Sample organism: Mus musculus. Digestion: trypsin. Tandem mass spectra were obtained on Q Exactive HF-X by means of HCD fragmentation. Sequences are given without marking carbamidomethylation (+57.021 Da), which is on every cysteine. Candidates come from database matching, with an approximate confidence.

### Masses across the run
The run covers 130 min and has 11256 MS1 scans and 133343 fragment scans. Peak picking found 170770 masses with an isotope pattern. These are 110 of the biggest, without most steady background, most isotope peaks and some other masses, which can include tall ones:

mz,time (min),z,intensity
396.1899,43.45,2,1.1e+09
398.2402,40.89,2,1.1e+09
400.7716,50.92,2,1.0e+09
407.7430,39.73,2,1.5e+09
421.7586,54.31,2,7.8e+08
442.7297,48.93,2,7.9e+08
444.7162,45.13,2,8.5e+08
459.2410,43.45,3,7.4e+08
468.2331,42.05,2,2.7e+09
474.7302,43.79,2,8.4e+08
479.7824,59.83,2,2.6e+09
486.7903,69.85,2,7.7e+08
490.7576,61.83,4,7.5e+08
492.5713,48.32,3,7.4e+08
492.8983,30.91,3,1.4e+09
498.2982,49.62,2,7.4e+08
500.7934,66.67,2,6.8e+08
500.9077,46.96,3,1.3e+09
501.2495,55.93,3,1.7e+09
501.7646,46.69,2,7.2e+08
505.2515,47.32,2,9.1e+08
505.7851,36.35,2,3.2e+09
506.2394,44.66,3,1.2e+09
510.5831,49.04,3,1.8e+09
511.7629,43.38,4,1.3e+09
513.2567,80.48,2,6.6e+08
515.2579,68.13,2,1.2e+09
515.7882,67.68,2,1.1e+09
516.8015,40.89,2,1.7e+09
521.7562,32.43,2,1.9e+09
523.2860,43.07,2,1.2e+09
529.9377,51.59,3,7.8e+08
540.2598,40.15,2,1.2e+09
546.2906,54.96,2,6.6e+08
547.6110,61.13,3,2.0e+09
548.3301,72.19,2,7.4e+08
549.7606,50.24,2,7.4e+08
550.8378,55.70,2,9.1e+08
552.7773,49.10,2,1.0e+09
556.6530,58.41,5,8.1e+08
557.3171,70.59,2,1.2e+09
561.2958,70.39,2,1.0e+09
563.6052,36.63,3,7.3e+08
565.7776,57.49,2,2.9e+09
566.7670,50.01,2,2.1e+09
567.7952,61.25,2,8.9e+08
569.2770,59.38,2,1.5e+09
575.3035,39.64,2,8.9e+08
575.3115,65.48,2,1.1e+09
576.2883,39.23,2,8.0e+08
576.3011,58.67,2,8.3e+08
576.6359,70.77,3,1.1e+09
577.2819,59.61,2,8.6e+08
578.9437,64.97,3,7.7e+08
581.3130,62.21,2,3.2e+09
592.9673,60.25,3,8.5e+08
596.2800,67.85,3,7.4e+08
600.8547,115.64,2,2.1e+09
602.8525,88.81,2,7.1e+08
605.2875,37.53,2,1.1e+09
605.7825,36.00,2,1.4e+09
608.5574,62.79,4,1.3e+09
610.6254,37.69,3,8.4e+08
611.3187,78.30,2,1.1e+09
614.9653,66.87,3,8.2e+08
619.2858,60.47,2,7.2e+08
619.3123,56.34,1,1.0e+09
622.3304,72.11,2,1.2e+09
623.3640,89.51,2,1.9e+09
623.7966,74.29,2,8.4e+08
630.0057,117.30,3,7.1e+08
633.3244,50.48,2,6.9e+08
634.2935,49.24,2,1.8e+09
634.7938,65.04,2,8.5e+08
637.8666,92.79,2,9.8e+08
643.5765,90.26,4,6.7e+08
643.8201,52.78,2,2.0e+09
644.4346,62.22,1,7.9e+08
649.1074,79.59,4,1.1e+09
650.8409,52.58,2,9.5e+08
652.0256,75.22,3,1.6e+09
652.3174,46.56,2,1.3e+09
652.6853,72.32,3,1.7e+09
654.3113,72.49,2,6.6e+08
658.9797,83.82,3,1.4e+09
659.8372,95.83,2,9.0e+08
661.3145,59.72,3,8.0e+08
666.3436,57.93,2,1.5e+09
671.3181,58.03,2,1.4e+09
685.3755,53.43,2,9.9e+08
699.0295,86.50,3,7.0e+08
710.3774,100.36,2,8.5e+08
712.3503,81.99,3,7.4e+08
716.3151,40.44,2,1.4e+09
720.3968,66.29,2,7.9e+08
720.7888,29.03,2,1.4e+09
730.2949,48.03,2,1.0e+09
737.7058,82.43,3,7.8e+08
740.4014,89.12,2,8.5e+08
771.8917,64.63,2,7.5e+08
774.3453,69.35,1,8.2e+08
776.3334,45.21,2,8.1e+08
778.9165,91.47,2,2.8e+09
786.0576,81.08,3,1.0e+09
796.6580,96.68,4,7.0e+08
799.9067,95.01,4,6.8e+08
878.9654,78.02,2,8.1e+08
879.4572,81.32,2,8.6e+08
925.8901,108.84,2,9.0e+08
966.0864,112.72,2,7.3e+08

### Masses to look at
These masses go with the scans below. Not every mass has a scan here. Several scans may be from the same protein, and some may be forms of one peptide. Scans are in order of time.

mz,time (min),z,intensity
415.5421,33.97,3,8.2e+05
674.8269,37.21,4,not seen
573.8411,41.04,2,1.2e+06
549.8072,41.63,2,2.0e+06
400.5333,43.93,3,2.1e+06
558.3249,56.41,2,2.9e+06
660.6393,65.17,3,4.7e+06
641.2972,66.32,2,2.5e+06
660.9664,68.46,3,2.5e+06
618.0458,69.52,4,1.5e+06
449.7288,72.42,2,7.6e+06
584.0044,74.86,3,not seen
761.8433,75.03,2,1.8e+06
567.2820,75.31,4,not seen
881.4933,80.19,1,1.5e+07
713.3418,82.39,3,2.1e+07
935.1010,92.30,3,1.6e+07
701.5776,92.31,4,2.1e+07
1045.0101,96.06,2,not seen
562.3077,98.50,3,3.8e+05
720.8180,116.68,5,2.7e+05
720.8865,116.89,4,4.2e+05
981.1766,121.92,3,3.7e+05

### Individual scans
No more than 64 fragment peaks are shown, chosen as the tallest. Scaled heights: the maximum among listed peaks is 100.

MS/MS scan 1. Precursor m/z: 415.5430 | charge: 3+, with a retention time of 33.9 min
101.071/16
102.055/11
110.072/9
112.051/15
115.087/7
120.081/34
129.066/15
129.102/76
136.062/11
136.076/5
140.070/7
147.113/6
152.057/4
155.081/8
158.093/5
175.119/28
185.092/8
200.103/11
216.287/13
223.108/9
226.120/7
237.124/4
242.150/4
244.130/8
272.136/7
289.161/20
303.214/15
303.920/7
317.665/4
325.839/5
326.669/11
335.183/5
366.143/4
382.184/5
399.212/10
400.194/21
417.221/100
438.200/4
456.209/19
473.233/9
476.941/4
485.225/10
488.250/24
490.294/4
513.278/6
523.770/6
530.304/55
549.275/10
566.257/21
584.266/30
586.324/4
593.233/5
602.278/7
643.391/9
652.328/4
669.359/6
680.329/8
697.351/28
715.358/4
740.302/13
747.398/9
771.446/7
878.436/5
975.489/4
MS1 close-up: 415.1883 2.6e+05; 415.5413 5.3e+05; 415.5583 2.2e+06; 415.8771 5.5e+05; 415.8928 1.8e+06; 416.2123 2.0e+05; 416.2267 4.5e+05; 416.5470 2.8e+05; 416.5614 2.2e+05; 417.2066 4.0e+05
Assignment: FKTKFEECR (0.90)
Protein: Ran-specific GTPase-activating protein (Ranbp1, P34022)
Fragment matches: imm. E 102.055, imm. F 120.081, y1-NH3 158.093, y1 175.119, y7^2 485.225, y8^2 549.275, y4 593.233, y5 740.302

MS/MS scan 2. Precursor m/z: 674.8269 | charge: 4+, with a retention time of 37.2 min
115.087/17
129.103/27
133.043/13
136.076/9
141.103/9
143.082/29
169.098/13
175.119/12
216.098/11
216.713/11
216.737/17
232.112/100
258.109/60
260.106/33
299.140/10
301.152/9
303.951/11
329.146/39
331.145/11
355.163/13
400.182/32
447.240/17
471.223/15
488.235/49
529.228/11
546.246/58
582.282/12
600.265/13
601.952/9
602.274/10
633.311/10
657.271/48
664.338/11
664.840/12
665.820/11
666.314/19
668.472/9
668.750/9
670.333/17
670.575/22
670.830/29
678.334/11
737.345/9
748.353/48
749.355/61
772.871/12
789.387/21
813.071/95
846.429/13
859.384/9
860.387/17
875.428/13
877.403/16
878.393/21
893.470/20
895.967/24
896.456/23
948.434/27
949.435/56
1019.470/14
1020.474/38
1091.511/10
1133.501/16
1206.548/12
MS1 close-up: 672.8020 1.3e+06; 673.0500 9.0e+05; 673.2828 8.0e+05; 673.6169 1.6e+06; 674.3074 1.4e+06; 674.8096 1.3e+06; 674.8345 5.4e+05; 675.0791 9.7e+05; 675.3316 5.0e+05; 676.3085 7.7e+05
Assignment: CVACEASKPTHKPHEAPSAFTVGSK (0.60)
Protein: E3 SUMO-protein ligase RanBP2 (Ranbp2, Q9ERU9), if the peptide is right
Fragment matches: y1-H2O 129.103, a1 133.043, a2 232.112, b2 260.106, b3 331.145, y9^2 447.240, b16^3 601.952, y13^2 664.338, y13^2 M+1 664.840, parent-H2O^4 670.333, parent-NH3^4 670.575, parent-NH3^4 M+1 670.830, y22^3 789.387, y23^3 813.071, y9 893.470, y17^2 895.967
Likely co-fragmented peptide: AADAAAEPYPEDK (2+), giving b2 143.082, b3 258.109, b4 329.146, b5 400.182, b6 471.223, y4 488.235, b7 600.265, y6 748.353, y8 948.434, y9 1019.470

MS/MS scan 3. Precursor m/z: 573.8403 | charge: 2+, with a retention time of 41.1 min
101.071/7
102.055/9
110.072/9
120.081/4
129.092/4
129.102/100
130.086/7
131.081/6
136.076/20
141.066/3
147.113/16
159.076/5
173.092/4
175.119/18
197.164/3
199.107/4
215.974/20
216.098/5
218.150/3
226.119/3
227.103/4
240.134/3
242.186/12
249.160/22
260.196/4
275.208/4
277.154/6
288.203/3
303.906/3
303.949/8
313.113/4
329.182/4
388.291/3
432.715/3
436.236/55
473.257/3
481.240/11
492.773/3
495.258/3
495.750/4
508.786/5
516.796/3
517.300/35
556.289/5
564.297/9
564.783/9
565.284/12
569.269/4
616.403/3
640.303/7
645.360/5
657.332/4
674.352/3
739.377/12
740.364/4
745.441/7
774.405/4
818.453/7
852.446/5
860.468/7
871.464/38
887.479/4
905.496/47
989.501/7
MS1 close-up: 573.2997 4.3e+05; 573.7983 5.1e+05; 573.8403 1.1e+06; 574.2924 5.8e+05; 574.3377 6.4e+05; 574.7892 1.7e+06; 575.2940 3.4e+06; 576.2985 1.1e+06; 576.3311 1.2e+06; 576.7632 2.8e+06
Assignment: LKSSELQTIK (0.99)
Protein: RNA-binding protein Raly (Raly, Q64012)
Fragment matches: imm. Q 101.071, imm. E 102.055, y1-H2O 129.102, y1-NH3 130.086, y1 147.113, b2 242.186, y2 260.196, y9-NH3^2 508.786, y9^2 517.300, y7 818.453, b8 887.479, y8 905.496

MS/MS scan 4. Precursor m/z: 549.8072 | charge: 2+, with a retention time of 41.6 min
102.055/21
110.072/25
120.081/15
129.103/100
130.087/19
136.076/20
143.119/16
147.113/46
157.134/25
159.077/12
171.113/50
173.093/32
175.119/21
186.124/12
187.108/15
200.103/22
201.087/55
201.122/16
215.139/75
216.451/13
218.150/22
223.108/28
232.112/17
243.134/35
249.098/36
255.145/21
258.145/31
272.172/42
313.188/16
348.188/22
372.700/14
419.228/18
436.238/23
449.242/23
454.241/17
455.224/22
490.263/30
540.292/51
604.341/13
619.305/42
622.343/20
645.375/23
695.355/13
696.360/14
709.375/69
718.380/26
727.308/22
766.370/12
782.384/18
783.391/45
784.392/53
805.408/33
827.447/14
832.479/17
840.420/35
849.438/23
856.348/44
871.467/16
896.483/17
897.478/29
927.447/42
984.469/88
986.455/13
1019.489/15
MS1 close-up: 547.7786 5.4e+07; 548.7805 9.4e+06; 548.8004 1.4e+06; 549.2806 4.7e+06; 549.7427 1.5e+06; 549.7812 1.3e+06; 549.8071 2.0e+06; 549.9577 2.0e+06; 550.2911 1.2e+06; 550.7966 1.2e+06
Assignment: RAPEPLYPR (0.90)
Protein: DnaJ homolog subfamily B member 5 (Dnajb5, O89114)
Fragment matches: imm. E 102.055, imm. Y 136.076, y1 175.119, y2-NH3 255.145, y2 272.172, y7^2 436.238, b4 454.241, y5 645.375, b7 827.447, y7 871.467
Likely co-fragmented peptide: KSDGKIDVSVEAASGGK (3+), giving y1 147.113, y4 348.188, y5 419.228, y6 490.263, y7 619.305, y8 718.380, y9 805.408

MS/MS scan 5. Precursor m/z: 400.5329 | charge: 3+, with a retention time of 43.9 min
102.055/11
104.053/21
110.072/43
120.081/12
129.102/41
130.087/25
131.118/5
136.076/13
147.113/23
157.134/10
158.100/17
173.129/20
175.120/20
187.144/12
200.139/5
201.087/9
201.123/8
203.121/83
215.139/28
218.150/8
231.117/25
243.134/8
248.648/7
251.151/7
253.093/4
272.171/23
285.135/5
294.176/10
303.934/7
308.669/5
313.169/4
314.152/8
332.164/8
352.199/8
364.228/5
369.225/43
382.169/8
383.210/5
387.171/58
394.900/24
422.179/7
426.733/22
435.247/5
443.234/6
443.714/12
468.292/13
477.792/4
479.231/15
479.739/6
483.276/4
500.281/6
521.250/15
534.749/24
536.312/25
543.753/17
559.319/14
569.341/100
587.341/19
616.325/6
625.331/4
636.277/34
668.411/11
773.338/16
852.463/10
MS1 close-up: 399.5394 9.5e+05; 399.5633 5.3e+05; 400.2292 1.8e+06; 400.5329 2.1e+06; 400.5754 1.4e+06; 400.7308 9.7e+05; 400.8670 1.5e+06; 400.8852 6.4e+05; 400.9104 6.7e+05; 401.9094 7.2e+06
Assignment: LEALHDVCSR (0.99)
Protein: SH3 domain-binding protein 1 (Sh3bp1, P55194)
Fragment matches: imm. E 102.055, imm. H 110.072, y1 175.120, a2 215.139, b2 243.134, y6^2 387.171, y3 422.179, y7^2 443.714, y8^2 479.231, y4 521.250, y9-H2O^2 534.749, y9^2 543.753, y5 636.277, y6 773.338
Likely co-fragmented peptide: MVTVPPR (2+), giving b2 231.117, y2 272.171, b3 332.164, y3 369.225, y4 468.292, y5 569.341, y6 668.411

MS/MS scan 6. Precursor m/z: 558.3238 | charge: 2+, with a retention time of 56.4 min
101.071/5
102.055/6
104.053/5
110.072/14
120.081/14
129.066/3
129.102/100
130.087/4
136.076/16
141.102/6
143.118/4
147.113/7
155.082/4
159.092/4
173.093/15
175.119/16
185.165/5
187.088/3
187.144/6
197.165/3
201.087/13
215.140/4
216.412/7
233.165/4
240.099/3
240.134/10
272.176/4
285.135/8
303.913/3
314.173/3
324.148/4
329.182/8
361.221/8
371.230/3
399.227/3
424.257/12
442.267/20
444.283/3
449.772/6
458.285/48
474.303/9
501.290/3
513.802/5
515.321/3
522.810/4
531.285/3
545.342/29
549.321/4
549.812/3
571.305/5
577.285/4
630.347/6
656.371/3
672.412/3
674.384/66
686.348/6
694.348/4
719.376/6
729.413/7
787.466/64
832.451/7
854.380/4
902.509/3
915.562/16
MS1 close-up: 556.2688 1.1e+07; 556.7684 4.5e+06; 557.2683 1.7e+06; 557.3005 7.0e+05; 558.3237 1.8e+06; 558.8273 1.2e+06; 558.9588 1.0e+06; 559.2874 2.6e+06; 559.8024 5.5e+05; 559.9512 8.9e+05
Assignment: AEKLEALSVR (0.99)
Protein: Ran-specific GTPase-activating protein (Ranbp1, P34022)
Fragment matches: imm. E 102.055, a2 173.093, y1 175.119, b2 201.087, internal LEA 314.173, b3 329.182, y3 361.221, internal EKL 371.230, b4-H2O 424.257, b4 442.267, y8-NH3^2 449.772, y8^2 458.285, y4 474.303, y9-H2O^2 513.802, y9^2 522.810, y5 545.342, parent-H2O^2 549.321, parent-NH3^2 549.812, b5 571.305, y6-H2O 656.371, y6 674.384, y7 787.466, y8 915.562

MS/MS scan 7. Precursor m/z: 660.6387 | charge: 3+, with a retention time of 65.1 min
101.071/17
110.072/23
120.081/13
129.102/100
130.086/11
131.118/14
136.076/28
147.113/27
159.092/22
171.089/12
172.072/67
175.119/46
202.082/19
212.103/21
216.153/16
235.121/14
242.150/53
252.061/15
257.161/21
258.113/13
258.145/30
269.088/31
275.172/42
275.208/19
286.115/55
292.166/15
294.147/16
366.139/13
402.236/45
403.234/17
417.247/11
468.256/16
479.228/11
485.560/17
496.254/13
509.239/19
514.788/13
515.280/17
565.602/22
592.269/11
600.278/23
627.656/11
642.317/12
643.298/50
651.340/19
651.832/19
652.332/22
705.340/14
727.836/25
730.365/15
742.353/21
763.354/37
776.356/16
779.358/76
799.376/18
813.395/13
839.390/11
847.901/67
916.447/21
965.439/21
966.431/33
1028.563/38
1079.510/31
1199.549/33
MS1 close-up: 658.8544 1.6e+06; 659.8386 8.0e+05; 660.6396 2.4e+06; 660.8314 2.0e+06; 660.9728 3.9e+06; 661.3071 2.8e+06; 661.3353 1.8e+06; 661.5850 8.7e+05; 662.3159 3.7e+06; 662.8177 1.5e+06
Assignment: NGNPNGGGLPHWPEYDQK (0.99)
Protein: Carboxylesterase 1D (Ces1d, Q8VCT4)
Fragment matches: imm. Q 101.071, imm. H 110.072, y1-H2O 129.102, y1-NH3 130.086, imm. Y 136.076, y1 147.113, imm. W 159.092, b2 172.072, internal NP 212.103, internal PH 235.121, y2-H2O 257.161, y2-NH3 258.145, b3-NH3 269.088, y2 275.172, b3 286.115, b4-NH3 366.139, internal PNGGGL 496.254, y15^3 565.602, b12-H2O^2 592.269, y9^2 600.278, y13^2 742.353, b9-H2O 763.354, y6 779.358, y14^2 799.376, y15-NH3^2 839.390, y15^2 847.901, y7 965.439, y9 1199.549

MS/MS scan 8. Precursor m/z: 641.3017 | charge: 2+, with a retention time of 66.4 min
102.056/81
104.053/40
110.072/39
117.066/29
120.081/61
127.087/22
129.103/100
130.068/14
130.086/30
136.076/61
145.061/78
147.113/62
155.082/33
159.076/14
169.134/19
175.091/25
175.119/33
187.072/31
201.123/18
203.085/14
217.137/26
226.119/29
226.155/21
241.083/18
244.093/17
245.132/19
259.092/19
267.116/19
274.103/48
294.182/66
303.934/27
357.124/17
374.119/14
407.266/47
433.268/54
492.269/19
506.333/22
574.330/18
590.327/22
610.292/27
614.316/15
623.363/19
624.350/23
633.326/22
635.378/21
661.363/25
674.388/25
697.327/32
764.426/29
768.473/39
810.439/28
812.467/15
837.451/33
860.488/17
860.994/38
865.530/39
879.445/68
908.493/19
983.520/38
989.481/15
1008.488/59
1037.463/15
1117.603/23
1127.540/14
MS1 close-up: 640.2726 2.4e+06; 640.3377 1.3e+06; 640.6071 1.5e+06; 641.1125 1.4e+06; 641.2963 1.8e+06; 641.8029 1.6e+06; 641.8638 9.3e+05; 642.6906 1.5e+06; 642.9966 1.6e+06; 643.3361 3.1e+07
Assignment: SGEEDEEVLFK (0.90)
Protein: E3 SUMO-protein ligase RanBP2 (Ranbp2, Q9ERU9)
Fragment matches: imm. E 102.056, a2 117.066, imm. F 120.081, y1-H2O 129.103, y1-NH3 130.086, b2 145.061, y1 147.113, b3 274.103, y2 294.182, internal EED 374.119, y3 407.266, y4 506.333, y5 635.378, y6 764.426, y7 879.445, y8 1008.488

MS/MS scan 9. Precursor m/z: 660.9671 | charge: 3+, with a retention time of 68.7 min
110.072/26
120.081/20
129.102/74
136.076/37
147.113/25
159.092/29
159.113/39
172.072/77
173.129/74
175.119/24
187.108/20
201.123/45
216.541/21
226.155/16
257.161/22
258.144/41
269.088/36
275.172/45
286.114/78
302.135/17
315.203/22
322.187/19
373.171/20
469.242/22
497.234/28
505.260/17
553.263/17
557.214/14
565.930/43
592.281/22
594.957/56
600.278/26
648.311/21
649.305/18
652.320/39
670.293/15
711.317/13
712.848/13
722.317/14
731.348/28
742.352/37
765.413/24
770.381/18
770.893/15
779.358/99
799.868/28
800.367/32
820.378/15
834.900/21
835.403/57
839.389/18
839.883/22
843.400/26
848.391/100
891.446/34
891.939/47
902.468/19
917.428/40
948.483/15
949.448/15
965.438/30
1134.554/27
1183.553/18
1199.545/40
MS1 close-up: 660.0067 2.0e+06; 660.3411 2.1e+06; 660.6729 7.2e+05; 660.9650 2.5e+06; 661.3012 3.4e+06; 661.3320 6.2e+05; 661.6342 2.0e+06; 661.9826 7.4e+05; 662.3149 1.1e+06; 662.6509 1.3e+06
Compared with scan 7, this peptide measures about 0.99 Da heavier. Shared peaks include that scan's b3, y1, y2, y6, y7, y9, y9^2 and y13^2. Shifted by that mass, divided by the ion's charge: that scan's y14^2 to 799.868, y15^2 to 848.391, y15^3 to 565.930.
Assignment: NGNPN[+0.9840]GGGLPHWPEYDQK (0.99)
Protein: Carboxylesterase 1D (Ces1d, Q8VCT4)
Fragment matches: imm. H 110.072, y1-H2O 129.102, imm. Y 136.076, y1 147.113, imm. W 159.092, b2 172.072, y2-H2O 257.161, y2-NH3 258.144, b3-NH3 269.088, y2 275.172, b3 286.114, y3-NH3 373.171, internal PN[+0.9840]GGGL 497.234, y4 553.263, y15^3 565.930, y9^2 600.278, y10-NH3^2 648.311, y13^2 742.352, y6 779.358, y14^2 799.868, y14^2 M+1 800.367, y15-H2O^2 839.389, y15-NH3^2 839.883, y15^2 848.391, y7 965.438, y9 1199.545

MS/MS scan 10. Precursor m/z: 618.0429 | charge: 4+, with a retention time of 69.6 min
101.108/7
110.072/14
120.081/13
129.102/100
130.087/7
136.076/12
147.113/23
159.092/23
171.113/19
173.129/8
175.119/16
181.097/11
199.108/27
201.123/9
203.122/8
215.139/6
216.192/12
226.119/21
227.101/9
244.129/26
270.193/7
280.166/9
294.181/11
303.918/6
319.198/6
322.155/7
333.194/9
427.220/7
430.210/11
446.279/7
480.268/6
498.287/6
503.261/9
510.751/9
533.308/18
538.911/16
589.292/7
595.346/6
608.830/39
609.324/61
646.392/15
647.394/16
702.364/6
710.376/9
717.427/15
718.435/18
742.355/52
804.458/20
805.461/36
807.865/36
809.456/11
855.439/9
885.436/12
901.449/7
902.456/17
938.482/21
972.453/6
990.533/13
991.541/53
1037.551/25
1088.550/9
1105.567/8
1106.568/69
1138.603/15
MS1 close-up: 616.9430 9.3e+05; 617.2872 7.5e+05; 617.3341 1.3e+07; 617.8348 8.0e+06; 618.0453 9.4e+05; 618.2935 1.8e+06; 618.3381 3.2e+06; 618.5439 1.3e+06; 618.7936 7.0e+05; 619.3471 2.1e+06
Assignment: RIPMEDIPEDEDKCSAWLHK (0.90)
Protein: 1-acyl-sn-glycerol-3-phosphate acyltransferase delta (Agpat4, Q8K4X7)
Fragment matches: imm. K 101.108, imm. H 110.072, y1-H2O 129.102, y1-NH3 130.087, y1 147.113, imm. W 159.092, b3-H2O^2 175.119, b2 270.193, b4 498.287, y13^3 538.911, b6 742.355, y13^2 807.865, b7 855.439
Likely co-fragmented peptide: KDWSALSSLAR (2+), giving b2 244.129, b3 430.210, y5 533.308, y6 646.392, y7 717.427, y8 804.458, y9 990.533, y10 1105.567

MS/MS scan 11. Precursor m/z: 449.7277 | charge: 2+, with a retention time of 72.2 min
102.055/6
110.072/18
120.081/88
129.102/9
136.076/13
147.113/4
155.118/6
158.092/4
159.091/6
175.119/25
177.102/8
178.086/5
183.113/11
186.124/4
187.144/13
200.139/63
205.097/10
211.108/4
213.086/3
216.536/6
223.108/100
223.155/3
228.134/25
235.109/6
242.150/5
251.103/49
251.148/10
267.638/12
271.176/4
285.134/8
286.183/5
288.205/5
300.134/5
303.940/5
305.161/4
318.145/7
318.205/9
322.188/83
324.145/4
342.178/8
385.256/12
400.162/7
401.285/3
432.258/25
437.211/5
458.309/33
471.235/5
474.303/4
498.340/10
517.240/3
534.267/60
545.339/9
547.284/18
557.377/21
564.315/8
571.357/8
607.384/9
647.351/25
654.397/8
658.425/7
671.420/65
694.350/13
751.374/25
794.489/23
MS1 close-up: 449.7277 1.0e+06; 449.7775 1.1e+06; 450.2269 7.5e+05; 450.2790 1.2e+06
Assignment: SYLPDFR at M+1 (0.85)
Protein: GDP-L-fucose synthase (Gfus, P23591)
Fragment matches: imm. F 120.081, imm. Y 136.076, y1-NH3 158.092, y1 175.119, internal PD 213.086, a2 223.108, b2 251.103, y4^2 267.638, y2-NH3 305.161, y2 322.188, y3 437.211, y4-NH3 517.240, y4 534.267, y5 647.351

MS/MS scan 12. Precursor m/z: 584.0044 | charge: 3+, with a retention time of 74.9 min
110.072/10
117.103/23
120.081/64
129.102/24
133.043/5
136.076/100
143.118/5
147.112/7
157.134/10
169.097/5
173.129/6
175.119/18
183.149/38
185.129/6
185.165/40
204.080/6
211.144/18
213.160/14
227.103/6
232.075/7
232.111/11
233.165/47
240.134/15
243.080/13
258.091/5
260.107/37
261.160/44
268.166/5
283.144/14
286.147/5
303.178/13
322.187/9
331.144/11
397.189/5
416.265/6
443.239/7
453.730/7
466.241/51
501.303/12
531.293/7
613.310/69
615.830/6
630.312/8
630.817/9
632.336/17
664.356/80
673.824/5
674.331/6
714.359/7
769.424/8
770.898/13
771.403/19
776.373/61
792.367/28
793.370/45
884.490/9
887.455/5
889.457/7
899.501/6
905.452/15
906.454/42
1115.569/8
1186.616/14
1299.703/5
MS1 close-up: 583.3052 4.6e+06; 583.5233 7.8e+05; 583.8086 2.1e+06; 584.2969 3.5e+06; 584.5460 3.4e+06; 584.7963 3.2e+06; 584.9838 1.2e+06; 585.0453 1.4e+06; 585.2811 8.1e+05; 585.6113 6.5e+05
Assignment: VIPLPCNDVIKPGTVK (0.90)
Protein: DnaJ homolog subfamily B member 5 (Dnajb5, O89114)
Fragment matches: y1-H2O 129.102, imm. C(cam) 133.043, y1 147.112, a2 185.165, b2 213.160, y5 501.303, y11^2 615.830, y12^2 664.356, y14^2 769.424
Likely co-fragmented peptide: FLICTDVAAR (2+), giving y1 175.119, b2 261.160, y4 416.265, y6 632.336, y7 792.367, y8 905.452

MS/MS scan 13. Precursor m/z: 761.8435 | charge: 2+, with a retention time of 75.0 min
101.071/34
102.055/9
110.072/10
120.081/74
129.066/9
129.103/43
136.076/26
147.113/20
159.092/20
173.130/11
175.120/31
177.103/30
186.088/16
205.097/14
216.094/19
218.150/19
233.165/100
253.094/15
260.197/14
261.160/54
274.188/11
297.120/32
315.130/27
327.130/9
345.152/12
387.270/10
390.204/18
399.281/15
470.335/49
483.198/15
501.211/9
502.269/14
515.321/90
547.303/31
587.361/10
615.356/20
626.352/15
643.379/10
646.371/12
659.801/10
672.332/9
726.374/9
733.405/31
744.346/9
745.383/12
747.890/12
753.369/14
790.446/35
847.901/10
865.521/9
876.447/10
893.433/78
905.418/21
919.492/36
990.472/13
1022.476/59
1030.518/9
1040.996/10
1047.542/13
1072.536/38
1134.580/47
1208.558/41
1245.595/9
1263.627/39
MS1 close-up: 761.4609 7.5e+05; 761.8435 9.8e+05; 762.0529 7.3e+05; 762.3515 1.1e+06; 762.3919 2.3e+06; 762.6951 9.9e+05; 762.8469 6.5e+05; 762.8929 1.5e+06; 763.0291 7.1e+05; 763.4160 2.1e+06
Assignment: EGQWECSVCLVR (0.99)
Protein: E3 SUMO-protein ligase RanBP2 (Ranbp2, Q9ERU9)
Fragment matches: imm. Q 101.071, a1 102.055, imm. W 159.092, y1 175.120, y2 274.188, b3-H2O 297.120, b3 315.130, y3 387.270, b4-H2O 483.198, b4 501.211, y4 547.303, y5 646.371, y10-H2O^2 659.801, y6 733.405, y7 893.433, y8 1022.476, y9 1208.558
Likely co-fragmented peptide: FLESQEFQPSIAK (2+), giving y1 147.113, y2 218.150, b2 261.160, b3 390.204, y5 515.321, y6 643.379, y7 790.446, y8 919.492, y9 1047.542, y10 1134.580, y11 1263.627

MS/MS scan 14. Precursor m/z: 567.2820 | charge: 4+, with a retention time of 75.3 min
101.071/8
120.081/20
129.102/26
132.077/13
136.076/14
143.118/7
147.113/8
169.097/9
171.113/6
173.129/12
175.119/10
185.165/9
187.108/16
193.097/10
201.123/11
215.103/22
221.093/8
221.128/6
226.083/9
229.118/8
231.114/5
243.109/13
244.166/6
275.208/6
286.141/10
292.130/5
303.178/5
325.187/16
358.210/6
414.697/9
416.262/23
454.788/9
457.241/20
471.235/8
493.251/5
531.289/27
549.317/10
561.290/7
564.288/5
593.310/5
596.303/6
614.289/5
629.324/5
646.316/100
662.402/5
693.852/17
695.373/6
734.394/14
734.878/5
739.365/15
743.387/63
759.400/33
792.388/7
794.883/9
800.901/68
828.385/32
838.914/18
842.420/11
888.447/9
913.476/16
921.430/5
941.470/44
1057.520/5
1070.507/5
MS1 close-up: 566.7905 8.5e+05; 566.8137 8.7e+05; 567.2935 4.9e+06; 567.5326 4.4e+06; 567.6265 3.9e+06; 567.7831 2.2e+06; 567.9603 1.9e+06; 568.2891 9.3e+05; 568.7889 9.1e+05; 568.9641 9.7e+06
Assignment: NQFTVAQYEKFEEDYVKK (0.90)
Protein: Sulfotransferase 1 family member D1 (Sult1d1, Q3UZZ6)
Fragment matches: imm. Q 101.071, imm. F 120.081, y1-H2O 129.102, imm. Y 136.076, y1 147.113, b2-NH3 226.083, b2 243.109, y2 275.208, y11^3 493.251, y9^2 593.310, y11^2 739.365, y12-NH3^2 794.883, y13^2 838.914, y14^2 888.447, y8 1057.520
Likely co-fragmented peptide: VDVERDNLIDDLQR (3+), giving y1 175.119, b2 215.103, y2 303.178, y3 416.262, y4 531.289, y5 646.316, y6 759.400, b7 828.385, b8 941.470

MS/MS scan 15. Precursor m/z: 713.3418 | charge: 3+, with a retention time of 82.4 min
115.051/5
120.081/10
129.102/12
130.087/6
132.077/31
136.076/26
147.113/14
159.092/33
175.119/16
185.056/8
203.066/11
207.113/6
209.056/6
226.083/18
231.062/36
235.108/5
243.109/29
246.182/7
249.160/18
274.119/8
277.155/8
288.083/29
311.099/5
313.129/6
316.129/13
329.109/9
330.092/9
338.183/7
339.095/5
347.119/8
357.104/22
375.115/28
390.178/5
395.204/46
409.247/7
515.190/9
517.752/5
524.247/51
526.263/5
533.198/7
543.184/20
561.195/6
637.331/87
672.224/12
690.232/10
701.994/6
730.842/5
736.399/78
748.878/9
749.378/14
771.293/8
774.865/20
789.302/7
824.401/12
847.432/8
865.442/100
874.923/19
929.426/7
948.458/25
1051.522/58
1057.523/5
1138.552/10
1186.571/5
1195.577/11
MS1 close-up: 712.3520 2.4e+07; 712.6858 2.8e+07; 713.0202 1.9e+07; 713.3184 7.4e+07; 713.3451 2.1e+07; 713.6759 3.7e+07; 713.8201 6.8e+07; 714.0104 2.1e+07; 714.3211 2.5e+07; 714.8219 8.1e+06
Compared with scan 14, this peptide measures about 128.10 Da lighter. The peaks in common include scan 14's b2 and y1. Shifted by that mass, divided by the ion's charge: that scan's y8 to 929.426 (y7 here), y13^2 to 774.865 (y12^2 here), y14^2 to 824.401 (y13^2 here).
Assignment: NQFTVAQYEKFEEDYVK (0.99)
Protein: Sulfotransferase 1 family member D1 (Sult1d1, Q3UZZ6)
Fragment matches: imm. F 120.081, y1-H2O 129.102, y1-NH3 130.087, imm. Y 136.076, y1 147.113, b2-NH3 226.083, b2 243.109, y2 246.182, b3 390.178, y3 409.247, y12^2 774.865, y13^2 824.401, y14^2 874.923, y7 929.426, y15^2 948.458, y8 1057.523, y9 1186.571

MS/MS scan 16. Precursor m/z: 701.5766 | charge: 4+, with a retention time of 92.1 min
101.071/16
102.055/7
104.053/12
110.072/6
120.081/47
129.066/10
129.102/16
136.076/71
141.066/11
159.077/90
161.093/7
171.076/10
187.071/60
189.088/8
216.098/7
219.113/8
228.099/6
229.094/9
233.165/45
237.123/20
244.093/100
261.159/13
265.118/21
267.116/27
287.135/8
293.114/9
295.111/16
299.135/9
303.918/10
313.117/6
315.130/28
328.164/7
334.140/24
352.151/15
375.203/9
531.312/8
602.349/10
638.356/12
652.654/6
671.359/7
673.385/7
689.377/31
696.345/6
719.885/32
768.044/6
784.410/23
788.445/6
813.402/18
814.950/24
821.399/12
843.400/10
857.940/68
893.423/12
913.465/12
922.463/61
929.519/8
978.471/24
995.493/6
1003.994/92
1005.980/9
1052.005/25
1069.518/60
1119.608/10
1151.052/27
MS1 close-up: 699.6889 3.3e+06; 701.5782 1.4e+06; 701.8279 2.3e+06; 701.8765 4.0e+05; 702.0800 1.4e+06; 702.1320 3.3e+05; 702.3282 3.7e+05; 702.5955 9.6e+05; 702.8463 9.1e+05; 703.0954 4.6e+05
Assignment: DAGASTYMYEFEYRPSFVSAMRPK (0.99)
Protein: Carboxylesterase 1D (Ces1d, Q8VCT4)
Fragment matches: internal AG-CO 101.071, imm. E 102.055, imm. M 104.053, imm. F 120.081, internal AG 129.066, y1-H2O 129.102, imm. Y 136.076, a2 159.077, internal ST-CO 161.093, internal ST-H2O 171.076, b2 187.071, internal ST 189.088, a3 216.098, internal TY-CO 237.123, b3 244.093, internal TY 265.118, internal YM-CO 267.116, a4 287.135, internal YE 293.114, internal YM 295.111, b4 315.130, internal STY-H2O 334.140, internal STY 352.151, y4 531.312, y5 602.349, y11^2 638.356, y6-H2O 671.359, y6 689.377, y12^2 719.885, y13^2 784.410, y7 788.445, y14^2 857.940, y15-H2O^2 913.465, y15^2 922.463, y16-NH3^2 995.493, y16^2 1003.994, y17^2 1069.518, y10 1119.608, y18^2 1151.052

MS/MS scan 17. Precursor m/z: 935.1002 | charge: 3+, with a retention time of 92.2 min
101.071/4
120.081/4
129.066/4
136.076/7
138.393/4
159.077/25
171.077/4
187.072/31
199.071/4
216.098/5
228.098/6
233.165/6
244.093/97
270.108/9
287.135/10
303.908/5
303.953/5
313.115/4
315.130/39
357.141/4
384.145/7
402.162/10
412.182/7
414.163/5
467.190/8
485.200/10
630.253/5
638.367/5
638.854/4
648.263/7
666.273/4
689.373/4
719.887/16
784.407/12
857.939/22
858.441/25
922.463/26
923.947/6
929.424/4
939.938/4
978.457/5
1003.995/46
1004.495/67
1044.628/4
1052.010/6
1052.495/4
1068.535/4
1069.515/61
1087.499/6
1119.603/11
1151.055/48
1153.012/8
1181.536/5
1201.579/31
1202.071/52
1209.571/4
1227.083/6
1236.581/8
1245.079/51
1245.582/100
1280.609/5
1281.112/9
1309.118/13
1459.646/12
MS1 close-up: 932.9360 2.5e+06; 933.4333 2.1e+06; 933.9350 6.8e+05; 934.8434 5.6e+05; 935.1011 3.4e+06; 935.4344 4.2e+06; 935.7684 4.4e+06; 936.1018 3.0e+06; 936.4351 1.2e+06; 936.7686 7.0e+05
Same neutral mass as scan 16, at another charge and at about the same time. Shared peaks include scan 16's y10, y12^2, y13^2, y14^2, y15^2, y16^2, y17^2 and y18^2.
Assignment: DAGASTYMYEFEYRPSFVSAMRPK (0.99)
Protein: Carboxylesterase 1D (Ces1d, Q8VCT4)
Fragment matches: internal AG-CO 101.071, imm. F 120.081, internal AG 129.066, imm. Y 136.076, a2 159.077, b2 187.072, a3 216.098, b3 244.093, a4 287.135, b4 315.130, b5 402.162, b6-H2O 485.200, b7-H2O 648.263, b7 666.273, y6 689.373, y12^2 719.887, y13^2 784.407, y14^2 857.939, y14^2 M+1 858.441, y15^2 922.463, parent-NH3^3 929.424, y16^2 1003.995, y16^2 M+1 1004.495, y17^2 1069.515, y10 1119.603, y18^2 1151.055, y19^2 1201.579, y19^2 M+1 1202.071, y20-NH3^2 1236.581, y20^2 1245.079, y20^2 M+1 1245.582, y21^2 1280.609, y21^2 M+1 1281.112, y22^2 1309.118

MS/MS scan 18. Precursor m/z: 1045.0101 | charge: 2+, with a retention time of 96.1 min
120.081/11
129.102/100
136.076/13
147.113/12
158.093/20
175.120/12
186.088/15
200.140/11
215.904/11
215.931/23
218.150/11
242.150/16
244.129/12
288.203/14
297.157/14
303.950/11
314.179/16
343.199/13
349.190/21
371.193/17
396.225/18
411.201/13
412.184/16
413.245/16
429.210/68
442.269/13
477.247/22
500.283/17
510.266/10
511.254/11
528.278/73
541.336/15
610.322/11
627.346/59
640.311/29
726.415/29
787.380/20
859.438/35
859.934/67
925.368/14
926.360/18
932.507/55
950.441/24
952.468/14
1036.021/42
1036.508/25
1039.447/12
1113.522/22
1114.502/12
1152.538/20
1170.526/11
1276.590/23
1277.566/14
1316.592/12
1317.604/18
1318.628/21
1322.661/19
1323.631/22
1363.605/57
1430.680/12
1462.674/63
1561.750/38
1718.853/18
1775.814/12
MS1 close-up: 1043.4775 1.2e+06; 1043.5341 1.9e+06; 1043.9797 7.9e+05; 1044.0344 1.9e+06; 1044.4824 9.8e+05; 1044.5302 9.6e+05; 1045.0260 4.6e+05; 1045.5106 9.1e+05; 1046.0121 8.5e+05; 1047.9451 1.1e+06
Assignment: NAKDVVVSYYYFYQMAK (0.99)
Protein: Sulfotransferase 1 family member D1 (Sult1d1, Q3UZZ6)
Fragment matches: imm. F 120.081, y1-H2O 129.102, imm. Y 136.076, y1 147.113, a2 158.093, b2 186.088, y2-H2O 200.140, y2 218.150, internal KD 244.129, b3-NH3 297.157, b3 314.179, internal KDV 343.199, y3 349.190, b4-H2O 411.201, b4-NH3 412.184, b4 429.210, internal KDVV 442.269, y4 477.247, a5 500.283, b5-H2O 510.266, b5-NH3 511.254, b5 528.278, b6-NH3 610.322, b6 627.346, y5 640.311, b7 726.415, y6 787.380, y7 950.441, y15^2 952.468, y10 1363.605, y11 1462.674, y12 1561.750

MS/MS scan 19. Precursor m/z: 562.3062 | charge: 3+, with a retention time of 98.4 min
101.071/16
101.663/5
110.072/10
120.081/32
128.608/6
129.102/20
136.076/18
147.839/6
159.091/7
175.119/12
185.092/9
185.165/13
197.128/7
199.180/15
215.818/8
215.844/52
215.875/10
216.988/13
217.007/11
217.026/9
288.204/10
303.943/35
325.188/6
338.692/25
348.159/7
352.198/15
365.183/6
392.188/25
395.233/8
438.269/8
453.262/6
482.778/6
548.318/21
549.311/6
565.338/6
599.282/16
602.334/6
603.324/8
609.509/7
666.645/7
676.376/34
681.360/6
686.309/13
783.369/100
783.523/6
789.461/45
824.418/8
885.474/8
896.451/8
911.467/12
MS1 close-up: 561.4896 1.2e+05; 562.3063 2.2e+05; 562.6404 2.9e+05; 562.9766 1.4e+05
Assignment: THLPVQLLPSSFW[+31.9898]K (0.90)
Protein: Sulfotransferase 1 family member D1 (Sult1d1, Q3UZZ6)
Fragment matches: imm. Q 101.071, imm. H 110.072, imm. F 120.081, y1-H2O 129.102, imm. W 159.091, internal PS 185.092, internal PV 197.128, internal PVQ 325.188, b6^2 338.692, y2-NH3 348.159, b3 352.198, y2 365.183, y6^2 392.188, b7^2 395.233, internal LPVQ 438.269, b5 548.318, y4 599.282, b6 676.376, y5 686.309, y6 783.369, b7 789.461, y7 896.451

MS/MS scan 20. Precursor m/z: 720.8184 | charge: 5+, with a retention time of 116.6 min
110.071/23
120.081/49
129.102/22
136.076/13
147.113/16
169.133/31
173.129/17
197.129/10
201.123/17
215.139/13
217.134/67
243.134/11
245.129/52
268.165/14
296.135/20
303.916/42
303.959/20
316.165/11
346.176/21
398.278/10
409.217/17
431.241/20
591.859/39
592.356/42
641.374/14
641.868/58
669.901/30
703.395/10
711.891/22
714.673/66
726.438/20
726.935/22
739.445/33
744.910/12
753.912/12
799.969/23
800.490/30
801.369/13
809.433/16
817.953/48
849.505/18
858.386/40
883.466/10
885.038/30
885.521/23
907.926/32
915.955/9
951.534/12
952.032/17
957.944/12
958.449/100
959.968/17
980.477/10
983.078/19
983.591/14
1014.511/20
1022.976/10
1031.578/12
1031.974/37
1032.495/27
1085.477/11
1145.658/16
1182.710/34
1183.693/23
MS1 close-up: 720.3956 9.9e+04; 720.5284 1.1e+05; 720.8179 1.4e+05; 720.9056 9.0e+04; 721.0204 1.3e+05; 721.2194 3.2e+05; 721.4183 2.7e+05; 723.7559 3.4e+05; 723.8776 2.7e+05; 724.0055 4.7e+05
Assignment: GKVLGKYVNLEGFTQPVAVFLGVPFAKPPLGSLR at M+1 (0.90)
Protein: Carboxylesterase 1D (Ces1d, Q8VCT4)
Fragment matches: imm. F 120.081, imm. Y 136.076, b3-NH3 268.165, internal PFA 316.165, b4 398.278, y11^2 591.859, b11-H2O^2 592.356, y13^2 669.901, b13^2 703.395, y14^2 726.438, y14^2 M+1 726.935, y7 739.445, b14-H2O^2 744.910, b14^2 753.912, y15^2 799.969, b15-NH3^2 809.433, b15^2 817.953, y16^2 849.505, y17^2 885.038, b18^2 951.534, b18^2 M+1 952.032, y19^2 983.078, y11 1182.710, b11-H2O 1183.693

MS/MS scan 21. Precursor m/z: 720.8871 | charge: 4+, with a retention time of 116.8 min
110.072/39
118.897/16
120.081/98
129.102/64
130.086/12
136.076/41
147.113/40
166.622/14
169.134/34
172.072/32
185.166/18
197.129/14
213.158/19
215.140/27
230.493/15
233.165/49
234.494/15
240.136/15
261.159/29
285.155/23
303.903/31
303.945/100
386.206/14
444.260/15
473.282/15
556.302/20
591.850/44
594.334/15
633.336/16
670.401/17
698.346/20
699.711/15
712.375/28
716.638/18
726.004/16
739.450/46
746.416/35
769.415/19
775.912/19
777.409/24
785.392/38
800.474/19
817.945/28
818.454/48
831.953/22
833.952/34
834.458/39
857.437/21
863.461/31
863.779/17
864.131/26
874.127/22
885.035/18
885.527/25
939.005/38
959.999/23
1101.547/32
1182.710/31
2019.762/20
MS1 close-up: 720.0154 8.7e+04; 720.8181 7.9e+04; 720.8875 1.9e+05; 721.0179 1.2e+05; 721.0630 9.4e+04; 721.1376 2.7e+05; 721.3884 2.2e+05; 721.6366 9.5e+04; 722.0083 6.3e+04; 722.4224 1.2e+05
Assignment: FLEKDIPEEILNKILYHSSFSVMK (0.90)
Protein: Sulfotransferase 1 family member D1 (Sult1d1, Q3UZZ6)
Fragment matches: imm. H 110.072, imm. F 120.081, y1-H2O 129.102, y1-NH3 130.086, imm. Y 136.076, y1 147.113, a2 233.165, b2 261.159, y14^3 556.302, y6 698.346, y18^3 712.375, parent-NH3^4 716.638, b6 746.416, y13^2 777.409, y7 785.392, y14^2 833.952, y14^2 M+1 834.458, y22^3 874.127, b9 1101.547

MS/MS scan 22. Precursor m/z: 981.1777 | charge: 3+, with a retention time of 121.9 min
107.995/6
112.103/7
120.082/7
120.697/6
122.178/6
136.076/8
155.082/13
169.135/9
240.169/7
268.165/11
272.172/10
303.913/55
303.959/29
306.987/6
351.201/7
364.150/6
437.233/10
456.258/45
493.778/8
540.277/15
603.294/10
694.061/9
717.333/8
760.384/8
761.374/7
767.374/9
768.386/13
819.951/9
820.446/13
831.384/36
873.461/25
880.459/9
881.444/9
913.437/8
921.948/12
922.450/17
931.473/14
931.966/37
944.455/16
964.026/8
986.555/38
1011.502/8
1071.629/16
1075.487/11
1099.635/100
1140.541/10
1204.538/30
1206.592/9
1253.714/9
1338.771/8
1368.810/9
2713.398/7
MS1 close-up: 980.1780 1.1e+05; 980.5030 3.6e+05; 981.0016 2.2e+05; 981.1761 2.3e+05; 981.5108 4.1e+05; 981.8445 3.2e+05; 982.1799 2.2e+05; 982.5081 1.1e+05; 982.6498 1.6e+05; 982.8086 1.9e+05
Assignment: RVPFMELIIPGITNGVEMLNNM[+15.9949]PSPR (0.99)
Protein: Sulfotransferase 1 family member D1 (Sult1d1, Q3UZZ6)
Fragment matches: imm. F 120.082, internal PG 155.082, internal IPG 268.165, y2 272.172, b7^2 437.233, y4 456.258, b8^2 493.778, internal PGITNG 540.277, y5 603.294, y6 717.333, b6 760.384, b15^2 819.951, b15^2 M+1 820.446, y7 831.384, b7 873.461, y8-CH4SO 880.459, y17-NH3^2 913.437, y17^2 921.948, y17^2 M+1 922.450, y8 944.455, b8 986.555, y9-CH4SO 1011.502, y9 1075.487, b9 1099.635, y10-CH4SO 1140.541, y10 1204.538, b11 1253.714

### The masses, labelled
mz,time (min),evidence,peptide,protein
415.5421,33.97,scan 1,FKTKFEECR,Ranbp1
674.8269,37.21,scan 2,CVACEASKPTHKPHEAPSAFTVGSK (uncertain),"Ranbp2, if the peptide is right"
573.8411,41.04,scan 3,LKSSELQTIK,Raly
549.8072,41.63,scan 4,RAPEPLYPR,Dnajb5
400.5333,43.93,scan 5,LEALHDVCSR,Sh3bp1
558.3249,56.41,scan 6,AEKLEALSVR,Ranbp1
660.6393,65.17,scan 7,NGNPNGGGLPHWPEYDQK,Ces1d
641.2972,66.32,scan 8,SGEEDEEVLFK,Ranbp2
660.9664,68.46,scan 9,NGNPN[+0.9840]GGGLPHWPEYDQK,Ces1d
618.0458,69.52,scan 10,RIPMEDIPEDEDKCSAWLHK,Agpat4
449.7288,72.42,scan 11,SYLPDFR at M+1,Gfus
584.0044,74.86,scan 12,VIPLPCNDVIKPGTVK,Dnajb5
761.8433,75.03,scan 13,EGQWECSVCLVR,Ranbp2
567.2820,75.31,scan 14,NQFTVAQYEKFEEDYVKK,Sult1d1
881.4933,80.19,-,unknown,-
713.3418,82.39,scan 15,NQFTVAQYEKFEEDYVK,Sult1d1
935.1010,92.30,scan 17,DAGASTYMYEFEYRPSFVSAMRPK,Ces1d
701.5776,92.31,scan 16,DAGASTYMYEFEYRPSFVSAMRPK,Ces1d
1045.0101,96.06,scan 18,NAKDVVVSYYYFYQMAK,Sult1d1
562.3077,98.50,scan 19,THLPVQLLPSSFW[+31.9898]K,Sult1d1
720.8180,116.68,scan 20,GKVLGKYVNLEGFTQPVAVFLGVPFAKPPLGSLR at M+1,Ces1d
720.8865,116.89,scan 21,FLEKDIPEEILNKILYHSSFSVMK,Sult1d1
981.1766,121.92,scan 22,RVPFMELIIPGITNGVEMLNNM[+15.9949]PSPR,Sult1d1

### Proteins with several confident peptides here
- Scans 1 and 6: 2 peptides of Ran-specific GTPase-activating protein (Ranbp1, P34022). These scans cover residues 151-159 and 180-189 of its 203 residues.
- Scans 4 and 12: 2 peptides of DnaJ homolog subfamily B member 5 (Dnajb5, O89114). These scans cover residues 155-163 and 287-302 of its 348 residues.
- Scans 7, 9, 16, 17 and 20: 3 peptides of Carboxylesterase 1D (Ces1d, Q8VCT4). These scans cover residues 31-64, 437-460 and 504-521 of its 565 residues.
- Scans 8 and 13: 2 peptides of E3 SUMO-protein ligase RanBP2 (Ranbp2, Q9ERU9). These scans cover residues 1470-1481 and 2754-2764 of its 3053 residues. Scan 2 may belong here too.
- Scans 14, 15, 18, 19, 21 and 22: 6 peptides of Sulfotransferase 1 family member D1 (Sult1d1, Q3UZZ6). These scans cover residues 78-103, 107-120, 131-147, 210-233 and 266-283 of its 295 residues.